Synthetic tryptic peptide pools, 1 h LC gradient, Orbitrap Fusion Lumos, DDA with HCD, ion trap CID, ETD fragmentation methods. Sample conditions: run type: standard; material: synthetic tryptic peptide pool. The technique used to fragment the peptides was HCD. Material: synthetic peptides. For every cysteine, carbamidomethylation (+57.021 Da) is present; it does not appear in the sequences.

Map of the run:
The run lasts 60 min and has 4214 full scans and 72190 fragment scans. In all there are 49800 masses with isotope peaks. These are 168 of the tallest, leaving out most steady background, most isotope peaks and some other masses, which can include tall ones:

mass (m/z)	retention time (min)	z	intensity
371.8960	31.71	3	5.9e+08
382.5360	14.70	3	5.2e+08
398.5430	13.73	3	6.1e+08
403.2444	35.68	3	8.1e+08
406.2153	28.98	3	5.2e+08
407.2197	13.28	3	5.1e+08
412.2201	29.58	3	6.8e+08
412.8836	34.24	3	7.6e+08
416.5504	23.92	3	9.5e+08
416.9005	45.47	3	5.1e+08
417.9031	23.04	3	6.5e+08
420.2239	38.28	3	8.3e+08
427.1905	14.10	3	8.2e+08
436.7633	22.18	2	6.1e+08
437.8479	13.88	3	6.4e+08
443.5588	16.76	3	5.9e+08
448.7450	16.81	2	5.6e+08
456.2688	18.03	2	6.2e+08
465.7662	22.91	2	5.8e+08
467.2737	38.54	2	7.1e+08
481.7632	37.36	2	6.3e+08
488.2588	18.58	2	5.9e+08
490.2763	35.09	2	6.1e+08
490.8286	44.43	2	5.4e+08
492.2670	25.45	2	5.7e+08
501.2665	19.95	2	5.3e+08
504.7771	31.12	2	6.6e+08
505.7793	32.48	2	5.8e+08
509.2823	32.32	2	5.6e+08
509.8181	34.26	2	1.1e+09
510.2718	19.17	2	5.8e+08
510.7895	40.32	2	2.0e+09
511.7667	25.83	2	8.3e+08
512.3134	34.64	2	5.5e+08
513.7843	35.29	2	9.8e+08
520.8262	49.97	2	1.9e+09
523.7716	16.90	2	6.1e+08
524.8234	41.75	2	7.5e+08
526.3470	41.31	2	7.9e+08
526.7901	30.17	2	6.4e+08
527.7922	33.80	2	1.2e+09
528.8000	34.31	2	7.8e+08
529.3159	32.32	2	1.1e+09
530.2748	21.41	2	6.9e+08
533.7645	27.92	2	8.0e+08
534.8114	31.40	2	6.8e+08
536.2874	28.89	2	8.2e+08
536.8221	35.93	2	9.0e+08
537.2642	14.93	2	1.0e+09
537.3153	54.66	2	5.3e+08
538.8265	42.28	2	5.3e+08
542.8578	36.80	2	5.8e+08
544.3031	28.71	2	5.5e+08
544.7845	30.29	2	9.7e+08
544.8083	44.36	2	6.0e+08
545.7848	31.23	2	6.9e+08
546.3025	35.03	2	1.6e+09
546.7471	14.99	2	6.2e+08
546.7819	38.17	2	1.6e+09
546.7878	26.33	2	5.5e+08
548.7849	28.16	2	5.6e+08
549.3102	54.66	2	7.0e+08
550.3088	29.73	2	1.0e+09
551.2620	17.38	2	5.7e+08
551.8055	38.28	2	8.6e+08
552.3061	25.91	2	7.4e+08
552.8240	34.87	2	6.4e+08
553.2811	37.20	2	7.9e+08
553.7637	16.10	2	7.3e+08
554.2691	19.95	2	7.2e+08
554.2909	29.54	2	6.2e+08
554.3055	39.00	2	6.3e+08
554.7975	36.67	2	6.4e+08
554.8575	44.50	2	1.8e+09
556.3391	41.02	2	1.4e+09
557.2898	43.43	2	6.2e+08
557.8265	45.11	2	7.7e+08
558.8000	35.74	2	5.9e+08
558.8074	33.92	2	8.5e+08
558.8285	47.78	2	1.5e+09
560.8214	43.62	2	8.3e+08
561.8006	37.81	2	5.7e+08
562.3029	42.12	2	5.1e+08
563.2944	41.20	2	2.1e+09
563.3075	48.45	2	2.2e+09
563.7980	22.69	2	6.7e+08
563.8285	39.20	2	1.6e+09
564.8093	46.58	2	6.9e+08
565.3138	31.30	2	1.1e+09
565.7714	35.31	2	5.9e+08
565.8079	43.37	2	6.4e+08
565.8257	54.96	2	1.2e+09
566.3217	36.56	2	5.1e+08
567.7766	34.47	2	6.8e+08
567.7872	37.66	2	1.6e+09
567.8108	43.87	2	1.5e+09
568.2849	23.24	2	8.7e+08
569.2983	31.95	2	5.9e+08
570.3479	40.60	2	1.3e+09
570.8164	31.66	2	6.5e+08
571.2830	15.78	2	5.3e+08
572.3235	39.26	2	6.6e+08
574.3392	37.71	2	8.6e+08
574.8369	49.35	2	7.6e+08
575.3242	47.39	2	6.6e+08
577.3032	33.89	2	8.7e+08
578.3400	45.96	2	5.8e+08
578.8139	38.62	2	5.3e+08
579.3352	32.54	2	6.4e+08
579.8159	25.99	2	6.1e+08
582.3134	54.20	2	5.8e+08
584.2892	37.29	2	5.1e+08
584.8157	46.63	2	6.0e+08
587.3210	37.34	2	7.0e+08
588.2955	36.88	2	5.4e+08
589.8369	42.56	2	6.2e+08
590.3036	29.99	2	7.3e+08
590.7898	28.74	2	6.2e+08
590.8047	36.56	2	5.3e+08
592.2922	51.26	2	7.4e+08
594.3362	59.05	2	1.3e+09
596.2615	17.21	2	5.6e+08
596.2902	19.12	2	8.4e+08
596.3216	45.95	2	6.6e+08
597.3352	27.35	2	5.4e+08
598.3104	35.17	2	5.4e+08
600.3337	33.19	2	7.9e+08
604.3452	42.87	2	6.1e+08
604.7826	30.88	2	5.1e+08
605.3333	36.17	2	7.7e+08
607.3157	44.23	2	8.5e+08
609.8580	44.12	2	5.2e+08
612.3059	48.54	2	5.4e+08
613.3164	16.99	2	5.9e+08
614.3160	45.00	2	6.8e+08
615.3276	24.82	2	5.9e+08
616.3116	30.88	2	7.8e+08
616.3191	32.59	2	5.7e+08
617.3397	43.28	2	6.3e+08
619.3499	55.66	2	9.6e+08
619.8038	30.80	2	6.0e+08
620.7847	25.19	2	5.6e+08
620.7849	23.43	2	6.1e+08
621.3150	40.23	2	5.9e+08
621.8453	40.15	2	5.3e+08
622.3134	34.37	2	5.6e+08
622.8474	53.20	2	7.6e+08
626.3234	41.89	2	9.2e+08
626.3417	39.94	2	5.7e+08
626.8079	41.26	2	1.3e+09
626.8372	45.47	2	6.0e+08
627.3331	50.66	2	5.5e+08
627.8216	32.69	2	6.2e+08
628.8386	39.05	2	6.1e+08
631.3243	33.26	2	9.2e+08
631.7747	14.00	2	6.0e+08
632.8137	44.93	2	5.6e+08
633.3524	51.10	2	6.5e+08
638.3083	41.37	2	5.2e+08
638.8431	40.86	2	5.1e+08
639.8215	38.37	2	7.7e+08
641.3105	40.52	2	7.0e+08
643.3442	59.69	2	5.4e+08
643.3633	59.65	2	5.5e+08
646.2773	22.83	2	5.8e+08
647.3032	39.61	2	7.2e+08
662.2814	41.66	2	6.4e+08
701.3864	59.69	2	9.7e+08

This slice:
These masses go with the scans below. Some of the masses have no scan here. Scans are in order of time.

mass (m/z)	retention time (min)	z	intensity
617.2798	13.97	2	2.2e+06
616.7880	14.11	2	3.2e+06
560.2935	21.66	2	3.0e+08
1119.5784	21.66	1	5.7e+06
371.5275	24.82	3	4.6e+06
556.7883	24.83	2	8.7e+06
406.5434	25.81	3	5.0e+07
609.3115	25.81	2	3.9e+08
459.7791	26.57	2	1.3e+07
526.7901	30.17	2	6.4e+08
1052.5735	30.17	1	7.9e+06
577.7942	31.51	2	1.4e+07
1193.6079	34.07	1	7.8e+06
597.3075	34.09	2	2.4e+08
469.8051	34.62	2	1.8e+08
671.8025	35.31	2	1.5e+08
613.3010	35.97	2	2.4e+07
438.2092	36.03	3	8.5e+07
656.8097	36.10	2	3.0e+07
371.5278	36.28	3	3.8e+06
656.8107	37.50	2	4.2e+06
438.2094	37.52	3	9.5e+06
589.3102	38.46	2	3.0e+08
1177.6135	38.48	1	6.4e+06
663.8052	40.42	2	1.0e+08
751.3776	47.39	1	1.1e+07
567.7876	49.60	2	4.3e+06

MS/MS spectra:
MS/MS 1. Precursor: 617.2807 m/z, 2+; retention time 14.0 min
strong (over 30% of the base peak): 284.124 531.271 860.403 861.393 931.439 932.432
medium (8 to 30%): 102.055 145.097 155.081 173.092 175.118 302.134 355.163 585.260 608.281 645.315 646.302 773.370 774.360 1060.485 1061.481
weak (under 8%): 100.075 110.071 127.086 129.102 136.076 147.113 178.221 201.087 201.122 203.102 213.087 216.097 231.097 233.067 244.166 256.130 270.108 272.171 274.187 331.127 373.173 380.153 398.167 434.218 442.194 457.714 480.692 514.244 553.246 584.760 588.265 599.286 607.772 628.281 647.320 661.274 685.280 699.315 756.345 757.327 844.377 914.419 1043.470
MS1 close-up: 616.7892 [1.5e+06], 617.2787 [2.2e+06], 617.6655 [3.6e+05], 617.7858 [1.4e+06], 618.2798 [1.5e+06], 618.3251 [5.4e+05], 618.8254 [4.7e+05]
Interpretation: ATEASQN[Deamidated]PCVR (high); ATEASQ[Deamidated]NPCVR (very low)
The site of the modification is ambiguous.
Ions assigned (first sequence):
Imm-E: 102.06
a(2): 145.10
b(2)-H2O: 155.08
b(2): 173.09
y(1): 175.12
internal-EA: 201.09
internal-TE-CO: 203.10
internal-N[Deamidated]P: 213.09
internal-SQ: 216.10
internal-TE: 231.10
y(2): 274.19
b(3)-H2O: 284.12
b(3): 302.13
internal-SQN[Deamidated]: 331.13
b(4)-H2O: 355.16
b(4): 373.17
y(3): 434.22
b(5)-H2O: 442.19
y(8)-H2O^2: 457.71
y(4)-NH3: 514.24
y(4): 531.27
b(6): 588.27
prec-H2O^2: 608.28
y(5): 646.30
b(7)-H2O: 685.28
y(6)-NH3: 757.33
y(6): 774.36
y(7)-NH3: 844.38
y(7): 861.39
y(8)-H2O: 914.42
y(8): 932.43
y(9)-H2O: 1043.47
y(9): 1061.48

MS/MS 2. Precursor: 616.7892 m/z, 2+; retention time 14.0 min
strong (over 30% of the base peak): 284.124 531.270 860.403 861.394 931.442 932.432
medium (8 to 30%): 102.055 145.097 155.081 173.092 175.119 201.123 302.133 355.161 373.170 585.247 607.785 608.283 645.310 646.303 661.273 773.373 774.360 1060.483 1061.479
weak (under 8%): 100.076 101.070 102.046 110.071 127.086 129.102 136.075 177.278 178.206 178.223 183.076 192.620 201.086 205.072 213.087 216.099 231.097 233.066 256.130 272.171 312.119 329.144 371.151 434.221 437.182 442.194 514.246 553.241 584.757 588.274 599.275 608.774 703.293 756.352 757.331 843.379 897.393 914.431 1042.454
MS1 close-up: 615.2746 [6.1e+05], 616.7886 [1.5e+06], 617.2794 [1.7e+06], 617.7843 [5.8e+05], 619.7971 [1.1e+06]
Against scan 1, the neutral mass is about 0.98 Da lighter. Shared peaks include that scan's b(2), b(3), b(4), y(1), y(3) and y(4). Shifted by that mass: that scan's y(5) to 645.31, y(6) to 773.37, y(7) to 860.40, y(8) to 931.44, y(9) to 1060.48.
Interpretation: ATEASQNPCVR (very high)
Ions assigned:
Imm-Q: 101.07
Imm-E: 102.06
a(2): 145.10
b(2)-H2O: 155.08
b(2): 173.09
y(1): 175.12
internal-EA-H2O: 183.08
internal-EA: 201.09
internal-TE-H2O: 213.09
internal-SQ: 216.10
internal-TE: 231.10
b(3)-H2O: 284.12
b(3): 302.13
b(4)-H2O: 355.16
b(4): 373.17
y(3): 434.22
b(5)-H2O: 442.19
y(4)-NH3: 514.25
y(4): 531.27
prec-H2O^2: 607.79
prec-H2O^2 isotope: 608.28
prec-H2O^2 2nd isotope: 608.77
y(5): 645.31
y(6)-NH3: 756.35
y(6): 773.37
y(7)-NH3: 843.38
y(7): 860.40
y(8): 931.44
y(9): 1060.48

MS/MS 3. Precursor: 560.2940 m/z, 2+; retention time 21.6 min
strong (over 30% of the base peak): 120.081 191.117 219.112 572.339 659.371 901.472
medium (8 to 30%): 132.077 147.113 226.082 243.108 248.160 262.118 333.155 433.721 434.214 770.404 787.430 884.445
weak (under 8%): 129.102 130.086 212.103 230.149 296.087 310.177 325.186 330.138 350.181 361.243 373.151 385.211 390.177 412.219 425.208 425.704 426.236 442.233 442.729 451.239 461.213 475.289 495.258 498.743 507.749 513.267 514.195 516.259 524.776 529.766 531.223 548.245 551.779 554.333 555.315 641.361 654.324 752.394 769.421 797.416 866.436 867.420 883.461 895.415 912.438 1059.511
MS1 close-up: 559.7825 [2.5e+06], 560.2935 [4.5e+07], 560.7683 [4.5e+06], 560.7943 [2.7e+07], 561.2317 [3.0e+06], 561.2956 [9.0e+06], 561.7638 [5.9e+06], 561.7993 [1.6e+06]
Interpretation: AFNQSPNLTK (very high)
Ions assigned:
Imm-F: 120.08
y(1)-H2O: 129.10
y(1)-NH3: 130.09
y(1): 147.11
a(2): 191.12
internal-PN: 212.10
b(2): 219.11
y(2)-H2O: 230.15
internal-NQ: 243.11
y(2): 248.16
internal-FN: 262.12
internal-PNL: 325.19
internal-NQS: 330.14
b(3): 333.16
y(3): 361.24
y(7)-H2O^2: 385.21
internal-FNQ: 390.18
internal-SPNL: 412.22
internal-PNLT: 426.24
y(8)-H2O^2: 442.23
y(8)-NH3^2: 442.73
y(8)^2: 451.24
b(4): 461.21
y(4): 475.29
y(9)-NH3^2: 516.26
y(9)^2: 524.78
b(5)-NH3: 531.22
b(5): 548.25
prec-NH3^2: 551.78
y(5)-H2O: 554.33
y(5)-NH3: 555.32
y(5): 572.34
y(6)-H2O: 641.36
y(6): 659.37
y(7)-H2O: 769.42
y(7)-NH3: 770.40
y(7): 787.43
y(8)-H2O: 883.46
y(8)-NH3: 884.45
y(8): 901.47

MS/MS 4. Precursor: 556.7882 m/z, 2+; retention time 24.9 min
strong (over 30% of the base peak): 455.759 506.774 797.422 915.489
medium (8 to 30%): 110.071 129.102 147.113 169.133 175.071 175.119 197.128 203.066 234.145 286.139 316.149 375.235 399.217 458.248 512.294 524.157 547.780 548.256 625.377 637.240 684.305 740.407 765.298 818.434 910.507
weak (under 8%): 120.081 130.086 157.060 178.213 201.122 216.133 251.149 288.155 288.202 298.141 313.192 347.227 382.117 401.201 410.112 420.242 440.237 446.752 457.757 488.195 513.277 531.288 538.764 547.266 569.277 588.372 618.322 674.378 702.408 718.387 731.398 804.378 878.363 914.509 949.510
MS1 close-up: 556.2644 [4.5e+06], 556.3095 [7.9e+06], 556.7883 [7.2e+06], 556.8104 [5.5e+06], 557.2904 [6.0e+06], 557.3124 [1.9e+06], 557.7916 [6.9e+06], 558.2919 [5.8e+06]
Interpretation: SDLGDIHSIR (very high)
Ions assigned:
Imm-H: 110.07
a(2): 175.07
y(1): 175.12
internal-SI: 201.12
b(2): 203.07
internal-IH: 251.15
internal-DLG: 286.14
a(3): 288.16
y(2): 288.20
b(3)-H2O: 298.14
y(5)^2: 313.19
b(3): 316.15
y(3): 375.24
y(7)^2: 399.22
y(8)-H2O^2: 446.75
y(8)^2: 455.76
b(5): 488.20
y(4): 512.29
y(9)^2: 513.28
prec-H2O^2: 547.78
y(5): 625.38
y(6): 740.41
y(7): 797.42
y(8): 910.51
Probable co-eluting peptide: VPPSSLVQER (2+, m/z 556.31): b(2) 197.13, y(4) 531.29, y(6) 731.40, y(7) 818.43, y(8) 915.49

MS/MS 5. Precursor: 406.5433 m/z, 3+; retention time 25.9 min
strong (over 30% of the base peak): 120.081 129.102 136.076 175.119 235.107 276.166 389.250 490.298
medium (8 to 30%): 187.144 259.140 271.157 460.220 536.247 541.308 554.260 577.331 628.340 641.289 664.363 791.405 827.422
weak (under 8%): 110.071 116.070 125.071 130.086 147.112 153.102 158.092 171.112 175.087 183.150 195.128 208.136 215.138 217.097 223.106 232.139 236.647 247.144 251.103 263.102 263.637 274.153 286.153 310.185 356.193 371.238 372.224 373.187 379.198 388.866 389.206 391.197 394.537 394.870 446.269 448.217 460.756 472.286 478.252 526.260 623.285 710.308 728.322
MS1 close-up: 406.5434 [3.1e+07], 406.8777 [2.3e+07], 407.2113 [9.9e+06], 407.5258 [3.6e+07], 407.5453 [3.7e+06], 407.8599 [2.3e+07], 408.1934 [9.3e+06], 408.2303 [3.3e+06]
Interpretation: DFKYSSTLTR (very high)
Ions assigned:
Imm-F: 120.08
Imm-Y: 136.08
y(1)-NH3: 158.09
y(1): 175.12
internal-TL-CO: 187.14
y(3)^2: 195.13
internal-TL: 215.14
internal-YS-CO: 223.11
a(2): 235.11
y(4)-H2O^2: 236.65
internal-YS: 251.10
y(2)-NH3: 259.14
b(2): 263.10
y(2): 276.17
y(3)-H2O: 371.24
y(3)-NH3: 372.22
b(3)-H2O: 373.19
internal-KYS: 379.20
internal-SSTL: 389.21
y(3): 389.25
b(3): 391.20
y(4)-H2O: 472.29
y(4): 490.30
a(4): 526.26
b(4)-H2O: 536.25
b(4): 554.26
y(5): 577.33
b(5)-H2O: 623.29
b(5): 641.29
y(6): 664.36
b(6)-H2O: 710.31
b(6): 728.32
y(7): 827.42

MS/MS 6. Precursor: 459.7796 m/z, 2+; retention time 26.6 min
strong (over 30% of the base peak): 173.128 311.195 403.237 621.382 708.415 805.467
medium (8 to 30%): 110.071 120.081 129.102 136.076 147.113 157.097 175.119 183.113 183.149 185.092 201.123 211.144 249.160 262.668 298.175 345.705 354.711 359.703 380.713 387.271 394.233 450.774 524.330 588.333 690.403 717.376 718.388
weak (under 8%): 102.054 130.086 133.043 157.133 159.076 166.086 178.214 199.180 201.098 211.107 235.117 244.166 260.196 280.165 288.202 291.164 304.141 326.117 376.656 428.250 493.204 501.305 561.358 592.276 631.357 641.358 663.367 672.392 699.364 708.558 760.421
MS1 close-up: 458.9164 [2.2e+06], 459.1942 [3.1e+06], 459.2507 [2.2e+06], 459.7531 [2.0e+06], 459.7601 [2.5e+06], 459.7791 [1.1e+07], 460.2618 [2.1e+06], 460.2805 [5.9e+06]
Interpretation: LPSPHVLR (very high)
Ions assigned:
Imm-H: 110.07
internal-PS-CO: 157.10
y(1): 175.12
a(2): 183.15
internal-PS: 185.09
b(2): 211.14
internal-PH: 235.12
y(4)^2: 262.67
b(3)-H2O: 280.17
y(2): 288.20
b(3): 298.18
y(5)^2: 311.20
y(6)-H2O^2: 345.71
y(6)^2: 354.71
y(3): 387.27
y(7)-H2O^2: 394.23
y(7)^2: 403.24
prec-H2O^2: 450.77
y(4): 524.33
y(5): 621.38
b(6): 631.36
y(6)-H2O: 690.40
y(6): 708.42
y(7): 805.47

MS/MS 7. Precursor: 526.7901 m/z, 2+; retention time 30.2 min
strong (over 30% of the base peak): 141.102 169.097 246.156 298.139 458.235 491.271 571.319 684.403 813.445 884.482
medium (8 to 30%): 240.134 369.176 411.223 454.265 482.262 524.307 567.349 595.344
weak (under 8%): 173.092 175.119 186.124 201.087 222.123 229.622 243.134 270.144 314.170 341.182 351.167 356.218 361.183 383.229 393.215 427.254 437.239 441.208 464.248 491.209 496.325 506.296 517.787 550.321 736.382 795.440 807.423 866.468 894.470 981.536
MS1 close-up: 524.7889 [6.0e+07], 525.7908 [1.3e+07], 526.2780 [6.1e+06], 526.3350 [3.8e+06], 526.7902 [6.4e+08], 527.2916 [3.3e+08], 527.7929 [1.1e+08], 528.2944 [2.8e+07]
Interpretation: APAELLPDAR (very high)
Ions assigned:
a(2): 141.10
b(2): 169.10
internal-AE-CO: 173.09
y(1): 175.12
internal-AE: 201.09
b(3)-H2O: 222.12
b(3): 240.13
internal-EL: 243.13
y(2): 246.16
internal-PAE: 298.14
internal-AEL: 314.17
a(4): 341.18
b(4)-H2O: 351.17
internal-ELL: 356.22
y(3): 361.18
b(4): 369.18
internal-PAEL: 411.22
internal-AELL: 427.25
y(4)-NH3: 441.21
a(5): 454.27
y(4): 458.24
b(5)-H2O: 464.25
b(5): 482.26
y(9)^2: 491.27
prec-H2O^2: 517.79
internal-PAELL: 524.31
a(6): 567.35
y(5): 571.32
b(6): 595.34
y(6): 684.40
y(7)-H2O: 795.44
b(8): 807.42
y(7): 813.45
y(8)-H2O: 866.47
y(8): 884.48
y(9): 981.54

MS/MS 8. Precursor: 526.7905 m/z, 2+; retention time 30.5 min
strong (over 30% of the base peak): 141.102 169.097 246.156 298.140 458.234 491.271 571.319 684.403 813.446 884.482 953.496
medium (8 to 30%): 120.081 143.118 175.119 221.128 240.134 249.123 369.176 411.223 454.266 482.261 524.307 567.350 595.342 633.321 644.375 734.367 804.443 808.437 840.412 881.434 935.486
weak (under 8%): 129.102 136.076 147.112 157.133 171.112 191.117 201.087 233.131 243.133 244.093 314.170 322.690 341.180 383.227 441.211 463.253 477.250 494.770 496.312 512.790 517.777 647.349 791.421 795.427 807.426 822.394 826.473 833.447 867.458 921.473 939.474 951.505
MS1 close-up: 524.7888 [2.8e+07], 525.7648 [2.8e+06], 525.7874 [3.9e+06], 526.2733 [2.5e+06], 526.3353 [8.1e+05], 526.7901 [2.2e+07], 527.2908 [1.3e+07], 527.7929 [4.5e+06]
The same precursor as scan 7 and at about the same time. The peaks in common include scan 7's y(1), y(2), y(4), y(5), y(6), y(7), y(8) and y(9)^2.
Interpretation: APAELLPDAR (very high)
Ions assigned:
a(2): 141.10
b(2): 169.10
y(1): 175.12
internal-AE: 201.09
b(3): 240.13
internal-EL: 243.13
y(2): 246.16
internal-PAE: 298.14
internal-AEL: 314.17
a(4): 341.18
b(4): 369.18
internal-PAEL: 411.22
y(4)-NH3: 441.21
a(5): 454.27
y(4): 458.23
b(5): 482.26
y(9)^2: 491.27
internal-PAELL: 524.31
a(6): 567.35
y(5): 571.32
b(6): 595.34
y(6): 684.40
b(8): 807.43
y(7): 813.45
y(8)-NH3: 867.46
y(8): 884.48

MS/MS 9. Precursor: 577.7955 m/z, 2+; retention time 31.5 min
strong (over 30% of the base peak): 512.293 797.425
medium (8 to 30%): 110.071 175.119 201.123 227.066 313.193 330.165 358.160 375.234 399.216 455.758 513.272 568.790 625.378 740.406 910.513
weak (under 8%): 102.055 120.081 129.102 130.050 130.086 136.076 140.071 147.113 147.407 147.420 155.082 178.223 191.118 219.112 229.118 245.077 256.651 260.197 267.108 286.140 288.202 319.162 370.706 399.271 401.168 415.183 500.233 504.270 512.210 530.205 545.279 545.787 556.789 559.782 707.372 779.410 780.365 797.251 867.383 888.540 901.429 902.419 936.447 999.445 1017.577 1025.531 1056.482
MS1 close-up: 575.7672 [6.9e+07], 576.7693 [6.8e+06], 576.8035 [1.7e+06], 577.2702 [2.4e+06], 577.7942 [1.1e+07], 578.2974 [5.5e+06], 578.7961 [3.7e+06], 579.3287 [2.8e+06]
Relative to scan 4, the neutral mass is about 42.01 Da heavier. The peaks in common include that scan's y(5), y(5)^2, y(6), y(7), y(7)^2, y(8), y(8)^2 and y(9)^2. Shifted by that mass: scan 4's b(2) to 245.08, b(3) to 358.16, b(5) to 530.21.
Interpretation: [Acetyl]-SDLGDIHSIR (high)
Ions assigned:
a(1): 102.06
Imm-H: 110.07
b(1): 130.05
y(1): 175.12
internal-SI: 201.12
b(2)-H2O: 227.07
internal-DL: 229.12
b(2): 245.08
internal-DLG: 286.14
y(2): 288.20
y(5)^2: 313.19
a(3): 330.17
b(3): 358.16
y(6)^2: 370.71
y(3): 375.23
y(7)^2: 399.22
internal-DLGD: 401.17
b(4): 415.18
y(8)^2: 455.76
y(9)-H2O^2: 504.27
y(4): 512.29
y(9)^2: 513.27
b(5): 530.21
prec-H2O^2: 568.79
y(5): 625.38
y(6): 740.41
y(7)-H2O: 779.41
y(7): 797.43
b(8): 867.38
y(8): 910.51
y(9): 1025.53

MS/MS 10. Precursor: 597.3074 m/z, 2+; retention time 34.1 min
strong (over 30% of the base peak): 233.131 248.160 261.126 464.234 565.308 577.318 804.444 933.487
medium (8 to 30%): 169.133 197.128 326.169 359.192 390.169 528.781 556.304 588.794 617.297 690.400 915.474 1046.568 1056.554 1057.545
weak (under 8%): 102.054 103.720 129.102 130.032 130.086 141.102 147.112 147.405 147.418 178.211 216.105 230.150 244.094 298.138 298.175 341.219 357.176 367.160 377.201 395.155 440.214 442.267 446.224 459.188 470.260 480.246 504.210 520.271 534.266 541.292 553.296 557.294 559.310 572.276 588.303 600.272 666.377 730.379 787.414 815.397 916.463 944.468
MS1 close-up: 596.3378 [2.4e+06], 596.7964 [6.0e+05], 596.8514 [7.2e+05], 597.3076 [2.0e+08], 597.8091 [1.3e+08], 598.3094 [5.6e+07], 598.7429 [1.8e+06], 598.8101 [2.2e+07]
Interpretation: M[Oxidation]LENLLSETK (very high)
Ions assigned:
Imm-E: 102.05
y(1)-H2O: 129.10
y(1)-NH3: 130.09
y(1): 147.11
b(2)-CH4SO: 197.13
y(2)-H2O: 230.15
a(2): 233.13
internal-EN: 244.09
y(2): 248.16
b(2): 261.13
b(3)-CH4SO: 326.17
internal-NLL: 341.22
internal-LEN: 357.18
y(3)-H2O: 359.19
y(3): 377.20
b(3): 390.17
b(4)-CH4SO: 440.21
y(4)-H2O: 446.22
y(4): 464.23
internal-LENL: 470.26
b(4): 504.21
b(5)-CH4SO: 553.30
y(5)-H2O: 559.31
prec-CH4SO^2: 565.31
y(5): 577.32
prec-H2O^2: 588.30
prec-NH3^2: 588.79
b(5)-NH3: 600.27
b(5): 617.30
b(6)-CH4SO: 666.38
y(6): 690.40
b(6): 730.38
y(7)-NH3: 787.41
y(7): 804.44
y(8)-H2O: 915.47
y(8)-NH3: 916.46
y(8): 933.49
y(9): 1046.57

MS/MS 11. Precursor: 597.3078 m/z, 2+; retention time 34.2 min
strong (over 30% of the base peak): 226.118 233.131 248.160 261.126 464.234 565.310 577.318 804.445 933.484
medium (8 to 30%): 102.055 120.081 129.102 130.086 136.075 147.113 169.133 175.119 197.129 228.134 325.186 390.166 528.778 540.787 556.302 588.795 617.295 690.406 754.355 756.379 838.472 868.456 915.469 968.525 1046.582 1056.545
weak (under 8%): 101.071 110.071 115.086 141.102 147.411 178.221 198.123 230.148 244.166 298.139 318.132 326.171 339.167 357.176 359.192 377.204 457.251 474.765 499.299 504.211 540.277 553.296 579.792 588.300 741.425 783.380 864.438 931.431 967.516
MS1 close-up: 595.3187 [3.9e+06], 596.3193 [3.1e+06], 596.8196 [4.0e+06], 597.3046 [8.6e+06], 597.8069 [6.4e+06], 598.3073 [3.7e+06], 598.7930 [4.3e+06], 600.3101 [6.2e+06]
The same precursor as scan 10 and at about the same time. Shared peaks include scan 10's y(1), y(2), y(3), y(4), y(5), y(6), y(7) and y(8).
Interpretation: M[Oxidation]LENLLSETK (very high)
Ions assigned:
Imm-E: 102.06
y(1)-H2O: 129.10
y(1)-NH3: 130.09
y(1): 147.11
b(2)-CH4SO: 197.13
internal-NL: 228.13
y(2)-H2O: 230.15
a(2): 233.13
y(2): 248.16
b(2): 261.13
internal-SET: 318.13
b(3)-CH4SO: 326.17
internal-LEN-H2O: 339.17
internal-LEN: 357.18
y(3)-H2O: 359.19
y(3): 377.20
b(3): 390.17
y(4): 464.23
b(4): 504.21
b(5)-CH4SO: 553.30
prec-CH4SO^2: 565.31
y(5): 577.32
prec-H2O^2: 588.30
prec-NH3^2: 588.80
b(5): 617.30
y(6): 690.41
y(7): 804.45
y(8)-H2O: 915.47
y(8): 933.48

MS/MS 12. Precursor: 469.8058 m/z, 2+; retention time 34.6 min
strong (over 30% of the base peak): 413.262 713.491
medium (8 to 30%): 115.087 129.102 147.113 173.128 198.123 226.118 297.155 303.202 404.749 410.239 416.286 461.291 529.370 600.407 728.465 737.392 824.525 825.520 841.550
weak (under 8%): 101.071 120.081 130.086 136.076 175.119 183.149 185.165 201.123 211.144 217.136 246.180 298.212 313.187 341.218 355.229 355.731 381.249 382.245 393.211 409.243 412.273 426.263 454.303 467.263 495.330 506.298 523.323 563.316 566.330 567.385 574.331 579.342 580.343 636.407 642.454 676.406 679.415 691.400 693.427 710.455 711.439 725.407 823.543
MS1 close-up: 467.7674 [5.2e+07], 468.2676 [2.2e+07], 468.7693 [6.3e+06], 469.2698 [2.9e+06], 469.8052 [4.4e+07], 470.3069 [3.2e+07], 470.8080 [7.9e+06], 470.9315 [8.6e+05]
Interpretation: PQALIIGVK (low); PQAIIIGVK (low)
The I/L forms fit the peaks equally well.
Ions assigned (first sequence):
Imm-Q: 101.07
y(1)-H2O: 129.10
y(1)-NH3: 130.09
y(1): 147.11
a(2): 198.12
b(2): 226.12
y(2): 246.18
b(3): 297.16
internal-ALI: 298.21
y(3): 303.20
internal-QAL: 313.19
a(4): 382.25
b(4)-NH3: 393.21
b(4): 410.24
y(4): 416.29
prec-NH3^2: 461.29
a(5): 495.33
b(5)-NH3: 506.30
b(5): 523.32
y(5): 529.37
b(6): 636.41
y(6): 642.45
b(7)-NH3: 676.41
b(7): 693.43
y(7): 713.49
y(8)-NH3: 824.53
y(8): 841.55

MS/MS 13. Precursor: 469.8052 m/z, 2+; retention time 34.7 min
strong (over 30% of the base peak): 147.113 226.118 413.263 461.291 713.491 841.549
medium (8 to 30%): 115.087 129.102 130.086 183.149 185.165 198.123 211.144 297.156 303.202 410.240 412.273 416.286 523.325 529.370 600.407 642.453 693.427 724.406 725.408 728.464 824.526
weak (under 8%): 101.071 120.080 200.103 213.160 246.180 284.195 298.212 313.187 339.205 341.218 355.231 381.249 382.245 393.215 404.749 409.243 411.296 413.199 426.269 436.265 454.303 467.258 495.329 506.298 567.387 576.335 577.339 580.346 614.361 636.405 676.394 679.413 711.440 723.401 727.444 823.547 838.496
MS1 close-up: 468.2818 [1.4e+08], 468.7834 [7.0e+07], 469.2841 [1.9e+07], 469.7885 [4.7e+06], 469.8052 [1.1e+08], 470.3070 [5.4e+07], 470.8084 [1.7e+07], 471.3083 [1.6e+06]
Interpretation: PQALIIGVK (low); PQAIIIGVK (low)
The I/L forms fit the peaks equally well.
Ions assigned (first sequence):
Imm-Q: 101.07
y(1)-H2O: 129.10
y(1)-NH3: 130.09
y(1): 147.11
a(2): 198.12
internal-QA: 200.10
b(2): 226.12
y(2): 246.18
internal-IIG: 284.20
b(3): 297.16
internal-ALI: 298.21
y(3): 303.20
internal-QAL: 313.19
a(4): 382.25
b(4)-NH3: 393.22
b(4): 410.24
internal-ALII: 411.30
y(4): 416.29
internal-QALI: 426.27
prec-NH3^2: 461.29
a(5): 495.33
b(5)-NH3: 506.30
b(5): 523.33
y(5): 529.37
b(6): 636.41
y(6): 642.45
b(7): 693.43
y(7): 713.49
y(8)-NH3: 824.53
y(8): 841.55

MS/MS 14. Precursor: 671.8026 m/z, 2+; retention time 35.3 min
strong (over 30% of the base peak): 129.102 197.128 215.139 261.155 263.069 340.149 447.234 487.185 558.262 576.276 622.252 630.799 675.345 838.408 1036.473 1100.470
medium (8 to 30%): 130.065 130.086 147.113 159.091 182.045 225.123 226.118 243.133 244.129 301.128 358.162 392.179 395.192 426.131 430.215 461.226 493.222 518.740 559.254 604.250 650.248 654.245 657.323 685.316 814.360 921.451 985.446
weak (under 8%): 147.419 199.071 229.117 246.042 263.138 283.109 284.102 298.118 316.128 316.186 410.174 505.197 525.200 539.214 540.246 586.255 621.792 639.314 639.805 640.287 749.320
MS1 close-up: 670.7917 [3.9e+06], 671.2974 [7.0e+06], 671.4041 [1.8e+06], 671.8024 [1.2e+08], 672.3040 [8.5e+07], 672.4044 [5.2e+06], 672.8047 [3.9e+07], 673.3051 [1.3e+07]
Interpretation: ELDM[Oxidation]YVEWNK (very high)
Ions assigned:
y(1)-H2O: 129.10
y(1)-NH3: 130.09
y(1): 147.11
Imm-W: 159.09
a(2): 215.14
b(2)-H2O: 225.12
internal-LD: 229.12
b(2): 243.13
y(2)-NH3: 244.13
y(2): 261.16
internal-DM[Oxidation]: 263.07
internal-YV: 263.14
internal-EW-H2O: 298.12
internal-WN: 301.13
internal-EW: 316.13
b(3)-H2O: 340.15
b(3): 358.16
internal-YVE: 392.18
internal-M[Oxidation]YV: 410.17
internal-DM[Oxidation]Y: 426.13
y(3): 447.23
y(7)-CH4SO^2: 461.23
b(4)-H2O: 487.19
y(7)^2: 493.22
b(4): 505.20
internal-DM[Oxidation]YV: 525.20
internal-LDM[Oxidation]Y: 539.21
y(4)-H2O: 558.26
y(4)-NH3: 559.25
y(4): 576.28
prec-CH4SO^2: 639.81
b(5)-H2O: 650.25
y(5): 675.35
b(6)-H2O: 749.32
y(6): 838.41
y(7)-CH4SO: 921.45
y(7): 985.45
y(8)-CH4SO: 1036.47
y(8): 1100.47

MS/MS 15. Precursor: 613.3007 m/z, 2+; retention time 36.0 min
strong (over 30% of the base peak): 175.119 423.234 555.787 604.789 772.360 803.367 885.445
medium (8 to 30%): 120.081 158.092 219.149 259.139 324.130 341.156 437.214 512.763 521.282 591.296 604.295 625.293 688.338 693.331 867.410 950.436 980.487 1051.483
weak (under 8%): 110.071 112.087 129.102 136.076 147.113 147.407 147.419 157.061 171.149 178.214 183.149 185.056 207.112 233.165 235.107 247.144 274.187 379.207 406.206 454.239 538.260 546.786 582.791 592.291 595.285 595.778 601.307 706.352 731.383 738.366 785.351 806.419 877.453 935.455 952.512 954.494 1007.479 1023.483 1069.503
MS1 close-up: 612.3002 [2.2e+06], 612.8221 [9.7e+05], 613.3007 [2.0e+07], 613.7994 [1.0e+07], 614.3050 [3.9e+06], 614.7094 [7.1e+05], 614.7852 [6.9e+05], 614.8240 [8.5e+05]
Interpretation: unknown

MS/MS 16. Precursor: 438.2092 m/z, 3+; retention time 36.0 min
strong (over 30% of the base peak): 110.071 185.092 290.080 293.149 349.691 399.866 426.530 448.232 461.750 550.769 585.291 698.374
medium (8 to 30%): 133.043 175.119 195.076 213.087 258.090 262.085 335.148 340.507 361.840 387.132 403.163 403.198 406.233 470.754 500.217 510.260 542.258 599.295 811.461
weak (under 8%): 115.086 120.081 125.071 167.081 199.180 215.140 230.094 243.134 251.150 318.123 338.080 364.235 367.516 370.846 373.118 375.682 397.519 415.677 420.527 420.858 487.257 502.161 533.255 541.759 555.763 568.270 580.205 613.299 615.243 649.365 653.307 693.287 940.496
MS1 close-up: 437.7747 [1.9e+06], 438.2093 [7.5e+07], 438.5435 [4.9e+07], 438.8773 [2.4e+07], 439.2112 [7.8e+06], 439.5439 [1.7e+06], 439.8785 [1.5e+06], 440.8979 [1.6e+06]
Interpretation: DPCELLHLCR (very high)
Ions assigned:
Imm-H: 110.07
Imm-C(cam): 133.04
y(1): 175.12
a(2): 185.09
b(2)-H2O: 195.08
b(2): 213.09
internal-EL-CO: 215.14
internal-PC-CO: 230.09
internal-EL: 243.13
internal-LH: 251.15
internal-PC: 258.09
internal-CE-CO: 262.09
internal-CE: 290.08
y(4)^2: 293.15
y(2)-NH3: 318.12
y(2): 335.15
y(5)^2: 349.69
internal-LLH: 364.24
y(8)^3: 367.52
b(3): 373.12
internal-PCE: 387.13
y(9)^3: 399.87
internal-CEL: 403.16
y(6)^2: 406.23
y(3): 448.23
y(7)-H2O^2: 461.75
y(7)^2: 470.75
internal-PCEL: 500.22
b(4): 502.16
y(8)-H2O^2: 541.76
y(8)-NH3^2: 542.26
y(8)^2: 550.77
y(4)-NH3: 568.27
y(4): 585.29
y(9)^2: 599.30
internal-PCELL: 613.30
b(5): 615.24
y(5): 698.37
y(6): 811.46
y(7): 940.50

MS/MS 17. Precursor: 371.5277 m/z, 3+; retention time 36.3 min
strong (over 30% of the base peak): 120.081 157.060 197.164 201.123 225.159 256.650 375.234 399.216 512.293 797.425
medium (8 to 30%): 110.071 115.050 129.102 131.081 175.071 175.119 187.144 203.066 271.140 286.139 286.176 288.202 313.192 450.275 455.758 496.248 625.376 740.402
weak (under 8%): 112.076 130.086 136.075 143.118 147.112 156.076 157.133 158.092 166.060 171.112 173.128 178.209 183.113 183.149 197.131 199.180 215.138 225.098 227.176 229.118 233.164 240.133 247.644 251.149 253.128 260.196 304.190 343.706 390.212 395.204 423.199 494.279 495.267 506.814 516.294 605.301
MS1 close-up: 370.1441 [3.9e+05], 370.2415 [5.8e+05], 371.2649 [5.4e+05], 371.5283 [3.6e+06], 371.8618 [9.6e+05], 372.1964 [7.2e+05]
Same neutral mass as scan 4, at another charge, but 11 min later. The peaks in common include scan 4's y(3), y(4), y(5), y(5)^2, y(6), y(7), y(7)^2 and y(8)^2.
Interpretation: SDLGDIHSIR (very high)
Ions assigned:
Imm-H: 110.07
internal-LG-CO: 143.12
y(1)-NH3: 158.09
internal-LG: 171.11
internal-SI-CO: 173.13
a(2): 175.07
y(1): 175.12
internal-SI-H2O: 183.11
internal-SI: 201.12
b(2): 203.07
internal-HS: 225.10
internal-DL: 229.12
y(4)-H2O^2: 247.64
internal-IH: 251.15
y(4)^2: 256.65
internal-DLG: 286.14
y(2): 288.20
y(5)-H2O^2: 304.19
y(5)^2: 313.19
y(3): 375.23
y(7)-H2O^2: 390.21
y(7)^2: 399.22
internal-GDIH: 423.20
y(8)^2: 455.76
y(4)-H2O: 494.28
y(4)-NH3: 495.27
y(4): 512.29
y(5): 625.38
y(6): 740.40
y(7): 797.43

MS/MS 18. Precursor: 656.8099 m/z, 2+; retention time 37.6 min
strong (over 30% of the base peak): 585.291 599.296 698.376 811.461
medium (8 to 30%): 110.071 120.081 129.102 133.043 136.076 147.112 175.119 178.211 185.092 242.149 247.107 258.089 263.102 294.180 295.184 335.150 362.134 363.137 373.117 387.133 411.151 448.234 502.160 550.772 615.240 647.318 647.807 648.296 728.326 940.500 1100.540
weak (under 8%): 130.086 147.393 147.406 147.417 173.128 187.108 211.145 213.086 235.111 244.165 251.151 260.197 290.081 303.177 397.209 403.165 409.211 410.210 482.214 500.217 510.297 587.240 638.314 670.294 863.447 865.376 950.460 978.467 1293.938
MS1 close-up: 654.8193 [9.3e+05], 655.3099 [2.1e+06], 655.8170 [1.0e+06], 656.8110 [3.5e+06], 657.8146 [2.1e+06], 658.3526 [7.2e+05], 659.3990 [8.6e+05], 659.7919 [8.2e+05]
The same neutral mass as scan 16, in a different charge state, but 2 min later. Shared peaks include scan 16's y(2), y(3), y(4), y(5), y(6), y(7), y(8)^2 and y(9)^2.
Interpretation: DPCELLHLCR (very high)
Ions assigned:
Imm-H: 110.07
Imm-C(cam): 133.04
y(1): 175.12
a(2): 185.09
b(2): 213.09
internal-LH: 251.15
internal-PC: 258.09
internal-CE: 290.08
y(2): 335.15
b(3): 373.12
internal-PCE: 387.13
internal-CEL: 403.17
y(3): 448.23
internal-PCEL: 500.22
b(4): 502.16
y(8)^2: 550.77
y(4): 585.29
y(9)^2: 599.30
b(5): 615.24
prec-H2O^2: 647.81
prec-NH3^2: 648.30
y(5): 698.38
b(6): 728.33
y(6): 811.46
b(7): 865.38
y(7): 940.50
b(8): 978.47
y(8): 1100.54

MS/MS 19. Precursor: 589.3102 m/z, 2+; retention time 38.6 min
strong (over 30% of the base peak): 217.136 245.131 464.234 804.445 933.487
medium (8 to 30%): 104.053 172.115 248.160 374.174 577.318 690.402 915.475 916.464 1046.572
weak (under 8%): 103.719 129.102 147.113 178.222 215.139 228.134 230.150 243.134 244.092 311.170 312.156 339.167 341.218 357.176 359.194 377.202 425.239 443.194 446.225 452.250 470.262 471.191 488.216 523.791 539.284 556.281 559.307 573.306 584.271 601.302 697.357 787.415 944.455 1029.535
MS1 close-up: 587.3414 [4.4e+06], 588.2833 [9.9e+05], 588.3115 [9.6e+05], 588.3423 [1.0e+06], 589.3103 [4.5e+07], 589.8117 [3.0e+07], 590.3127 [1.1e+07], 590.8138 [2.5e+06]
Against scan 10, this peptide measures about 15.99 Da lighter. The peaks in common include scan 10's y(2), y(3), y(4), y(5), y(6), y(7), y(8) and y(9). Shifted by that mass: that scan's b(2) to 245.13, b(3) to 374.17, b(4) to 488.22, b(5) to 601.30.
Interpretation: MLENLLSETK (very high)
Ions assigned:
Imm-M: 104.05
y(1)-H2O: 129.10
y(1): 147.11
internal-LE-CO: 215.14
a(2): 217.14
internal-NL: 228.13
y(2)-H2O: 230.15
internal-LE: 243.13
internal-EN: 244.09
b(2): 245.13
y(2): 248.16
internal-LEN-H2O: 339.17
internal-NLL: 341.22
internal-LEN: 357.18
y(3)-H2O: 359.19
b(3): 374.17
y(3): 377.20
y(4)-H2O: 446.23
y(4): 464.23
internal-LENL: 470.26
b(4)-NH3: 471.19
b(4): 488.22
y(9)^2: 523.79
y(5)-H2O: 559.31
a(5): 573.31
y(5): 577.32
b(5)-NH3: 584.27
b(5): 601.30
y(6): 690.40
b(6)-NH3: 697.36
y(7)-NH3: 787.42
y(7): 804.45
y(8)-H2O: 915.48
y(8)-NH3: 916.46
y(8): 933.49
y(9): 1046.57

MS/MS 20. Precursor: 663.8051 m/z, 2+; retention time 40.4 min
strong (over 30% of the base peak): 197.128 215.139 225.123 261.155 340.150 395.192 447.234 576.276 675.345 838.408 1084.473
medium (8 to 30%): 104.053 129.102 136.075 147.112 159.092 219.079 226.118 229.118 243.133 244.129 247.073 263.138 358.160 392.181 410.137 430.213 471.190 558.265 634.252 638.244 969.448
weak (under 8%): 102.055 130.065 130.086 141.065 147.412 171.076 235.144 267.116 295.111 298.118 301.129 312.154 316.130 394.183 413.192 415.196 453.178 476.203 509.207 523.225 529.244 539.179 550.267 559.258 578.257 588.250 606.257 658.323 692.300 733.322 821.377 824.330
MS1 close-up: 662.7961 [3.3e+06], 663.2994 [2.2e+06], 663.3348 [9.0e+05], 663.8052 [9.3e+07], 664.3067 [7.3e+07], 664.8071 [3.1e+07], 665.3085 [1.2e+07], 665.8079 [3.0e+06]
Relative to scan 14, the neutral mass is about 15.99 Da lighter. Recurring here: scan 14's b(2), b(3), y(1), y(2), y(3), y(4), y(5) and y(6). Moved by the same mass: that scan's y(7) to 969.45, y(8) to 1084.47.
Interpretation: ELDMYVEWNK (very high)
Ions assigned:
a(1): 102.06
Imm-M: 104.05
y(1)-H2O: 129.10
y(1)-NH3: 130.09
Imm-Y: 136.08
y(1): 147.11
Imm-W: 159.09
a(2): 215.14
internal-DM-CO: 219.08
b(2)-H2O: 225.12
internal-LD: 229.12
internal-YV-CO: 235.14
b(2): 243.13
y(2)-NH3: 244.13
internal-DM: 247.07
y(2): 261.16
internal-YV: 263.14
internal-MY-CO: 267.12
internal-MY: 295.11
internal-EW-H2O: 298.12
internal-WN: 301.13
internal-EW: 316.13
b(3)-H2O: 340.15
b(3): 358.16
internal-YVE: 392.18
internal-MYV: 394.18
internal-DMY: 410.14
internal-VEW: 415.20
y(3): 447.23
b(4)-H2O: 471.19
internal-DMYV: 509.21
internal-LDMY: 523.23
internal-VEWN: 529.24
y(4)-H2O: 558.27
y(4): 576.28
internal-YVEW: 578.26
b(5)-H2O: 634.25
y(5)-NH3: 658.32
y(5): 675.35
b(6)-H2O: 733.32
y(6)-NH3: 821.38
y(6): 838.41
y(7): 969.45
y(8): 1084.47

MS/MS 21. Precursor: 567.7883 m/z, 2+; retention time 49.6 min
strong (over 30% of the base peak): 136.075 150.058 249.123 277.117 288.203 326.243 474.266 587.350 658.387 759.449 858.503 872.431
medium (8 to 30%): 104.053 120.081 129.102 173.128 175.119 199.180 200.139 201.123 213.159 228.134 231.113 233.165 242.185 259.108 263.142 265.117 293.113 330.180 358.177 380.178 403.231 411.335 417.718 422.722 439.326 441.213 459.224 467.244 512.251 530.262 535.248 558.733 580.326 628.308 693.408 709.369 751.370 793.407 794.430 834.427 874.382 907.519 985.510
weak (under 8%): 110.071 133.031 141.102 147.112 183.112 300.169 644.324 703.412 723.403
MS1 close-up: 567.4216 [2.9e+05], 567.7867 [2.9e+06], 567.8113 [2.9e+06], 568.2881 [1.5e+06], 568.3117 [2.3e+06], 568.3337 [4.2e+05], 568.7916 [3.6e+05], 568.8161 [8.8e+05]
Interpretation: YEVVHMLLM (high)
Ions assigned:
Imm-M: 104.05
Imm-H: 110.07
Imm-Y: 136.08
y(1): 150.06
y(2): 263.14
a(2): 265.12
b(2): 293.11
b(6)^2: 380.18
b(5): 628.31
y(5): 644.32
b(7): 872.43
b(8): 985.51

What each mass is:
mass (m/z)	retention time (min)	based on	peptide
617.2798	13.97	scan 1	ATEASQN[Deamidated]PCVR (site uncertain)
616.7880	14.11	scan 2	ATEASQNPCVR
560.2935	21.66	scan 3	AFNQSPNLTK
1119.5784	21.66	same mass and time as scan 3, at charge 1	AFNQSPNLTK
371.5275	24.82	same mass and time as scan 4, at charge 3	SDLGDIHSIR
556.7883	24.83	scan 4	SDLGDIHSIR
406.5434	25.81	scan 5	DFKYSSTLTR
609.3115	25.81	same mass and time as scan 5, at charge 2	DFKYSSTLTR
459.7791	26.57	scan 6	LPSPHVLR
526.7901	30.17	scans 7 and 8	APAELLPDAR
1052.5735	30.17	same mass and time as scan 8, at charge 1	APAELLPDAR
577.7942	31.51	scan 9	[Acetyl]-SDLGDIHSIR
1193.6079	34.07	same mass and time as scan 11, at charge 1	M[Oxidation]LENLLSETK
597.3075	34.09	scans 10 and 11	M[Oxidation]LENLLSETK
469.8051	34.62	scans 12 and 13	PQALIIGVK (I or L uncertain)
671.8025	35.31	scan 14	ELDM[Oxidation]YVEWNK
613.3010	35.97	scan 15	unknown
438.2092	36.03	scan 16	DPCELLHLCR
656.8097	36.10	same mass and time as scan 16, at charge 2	DPCELLHLCR
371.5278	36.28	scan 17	SDLGDIHSIR
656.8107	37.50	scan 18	DPCELLHLCR
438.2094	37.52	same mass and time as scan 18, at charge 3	DPCELLHLCR
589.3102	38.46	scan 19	MLENLLSETK
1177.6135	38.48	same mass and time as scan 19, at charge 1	MLENLLSETK
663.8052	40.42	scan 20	ELDMYVEWNK
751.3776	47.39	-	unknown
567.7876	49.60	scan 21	YEVVHMLLM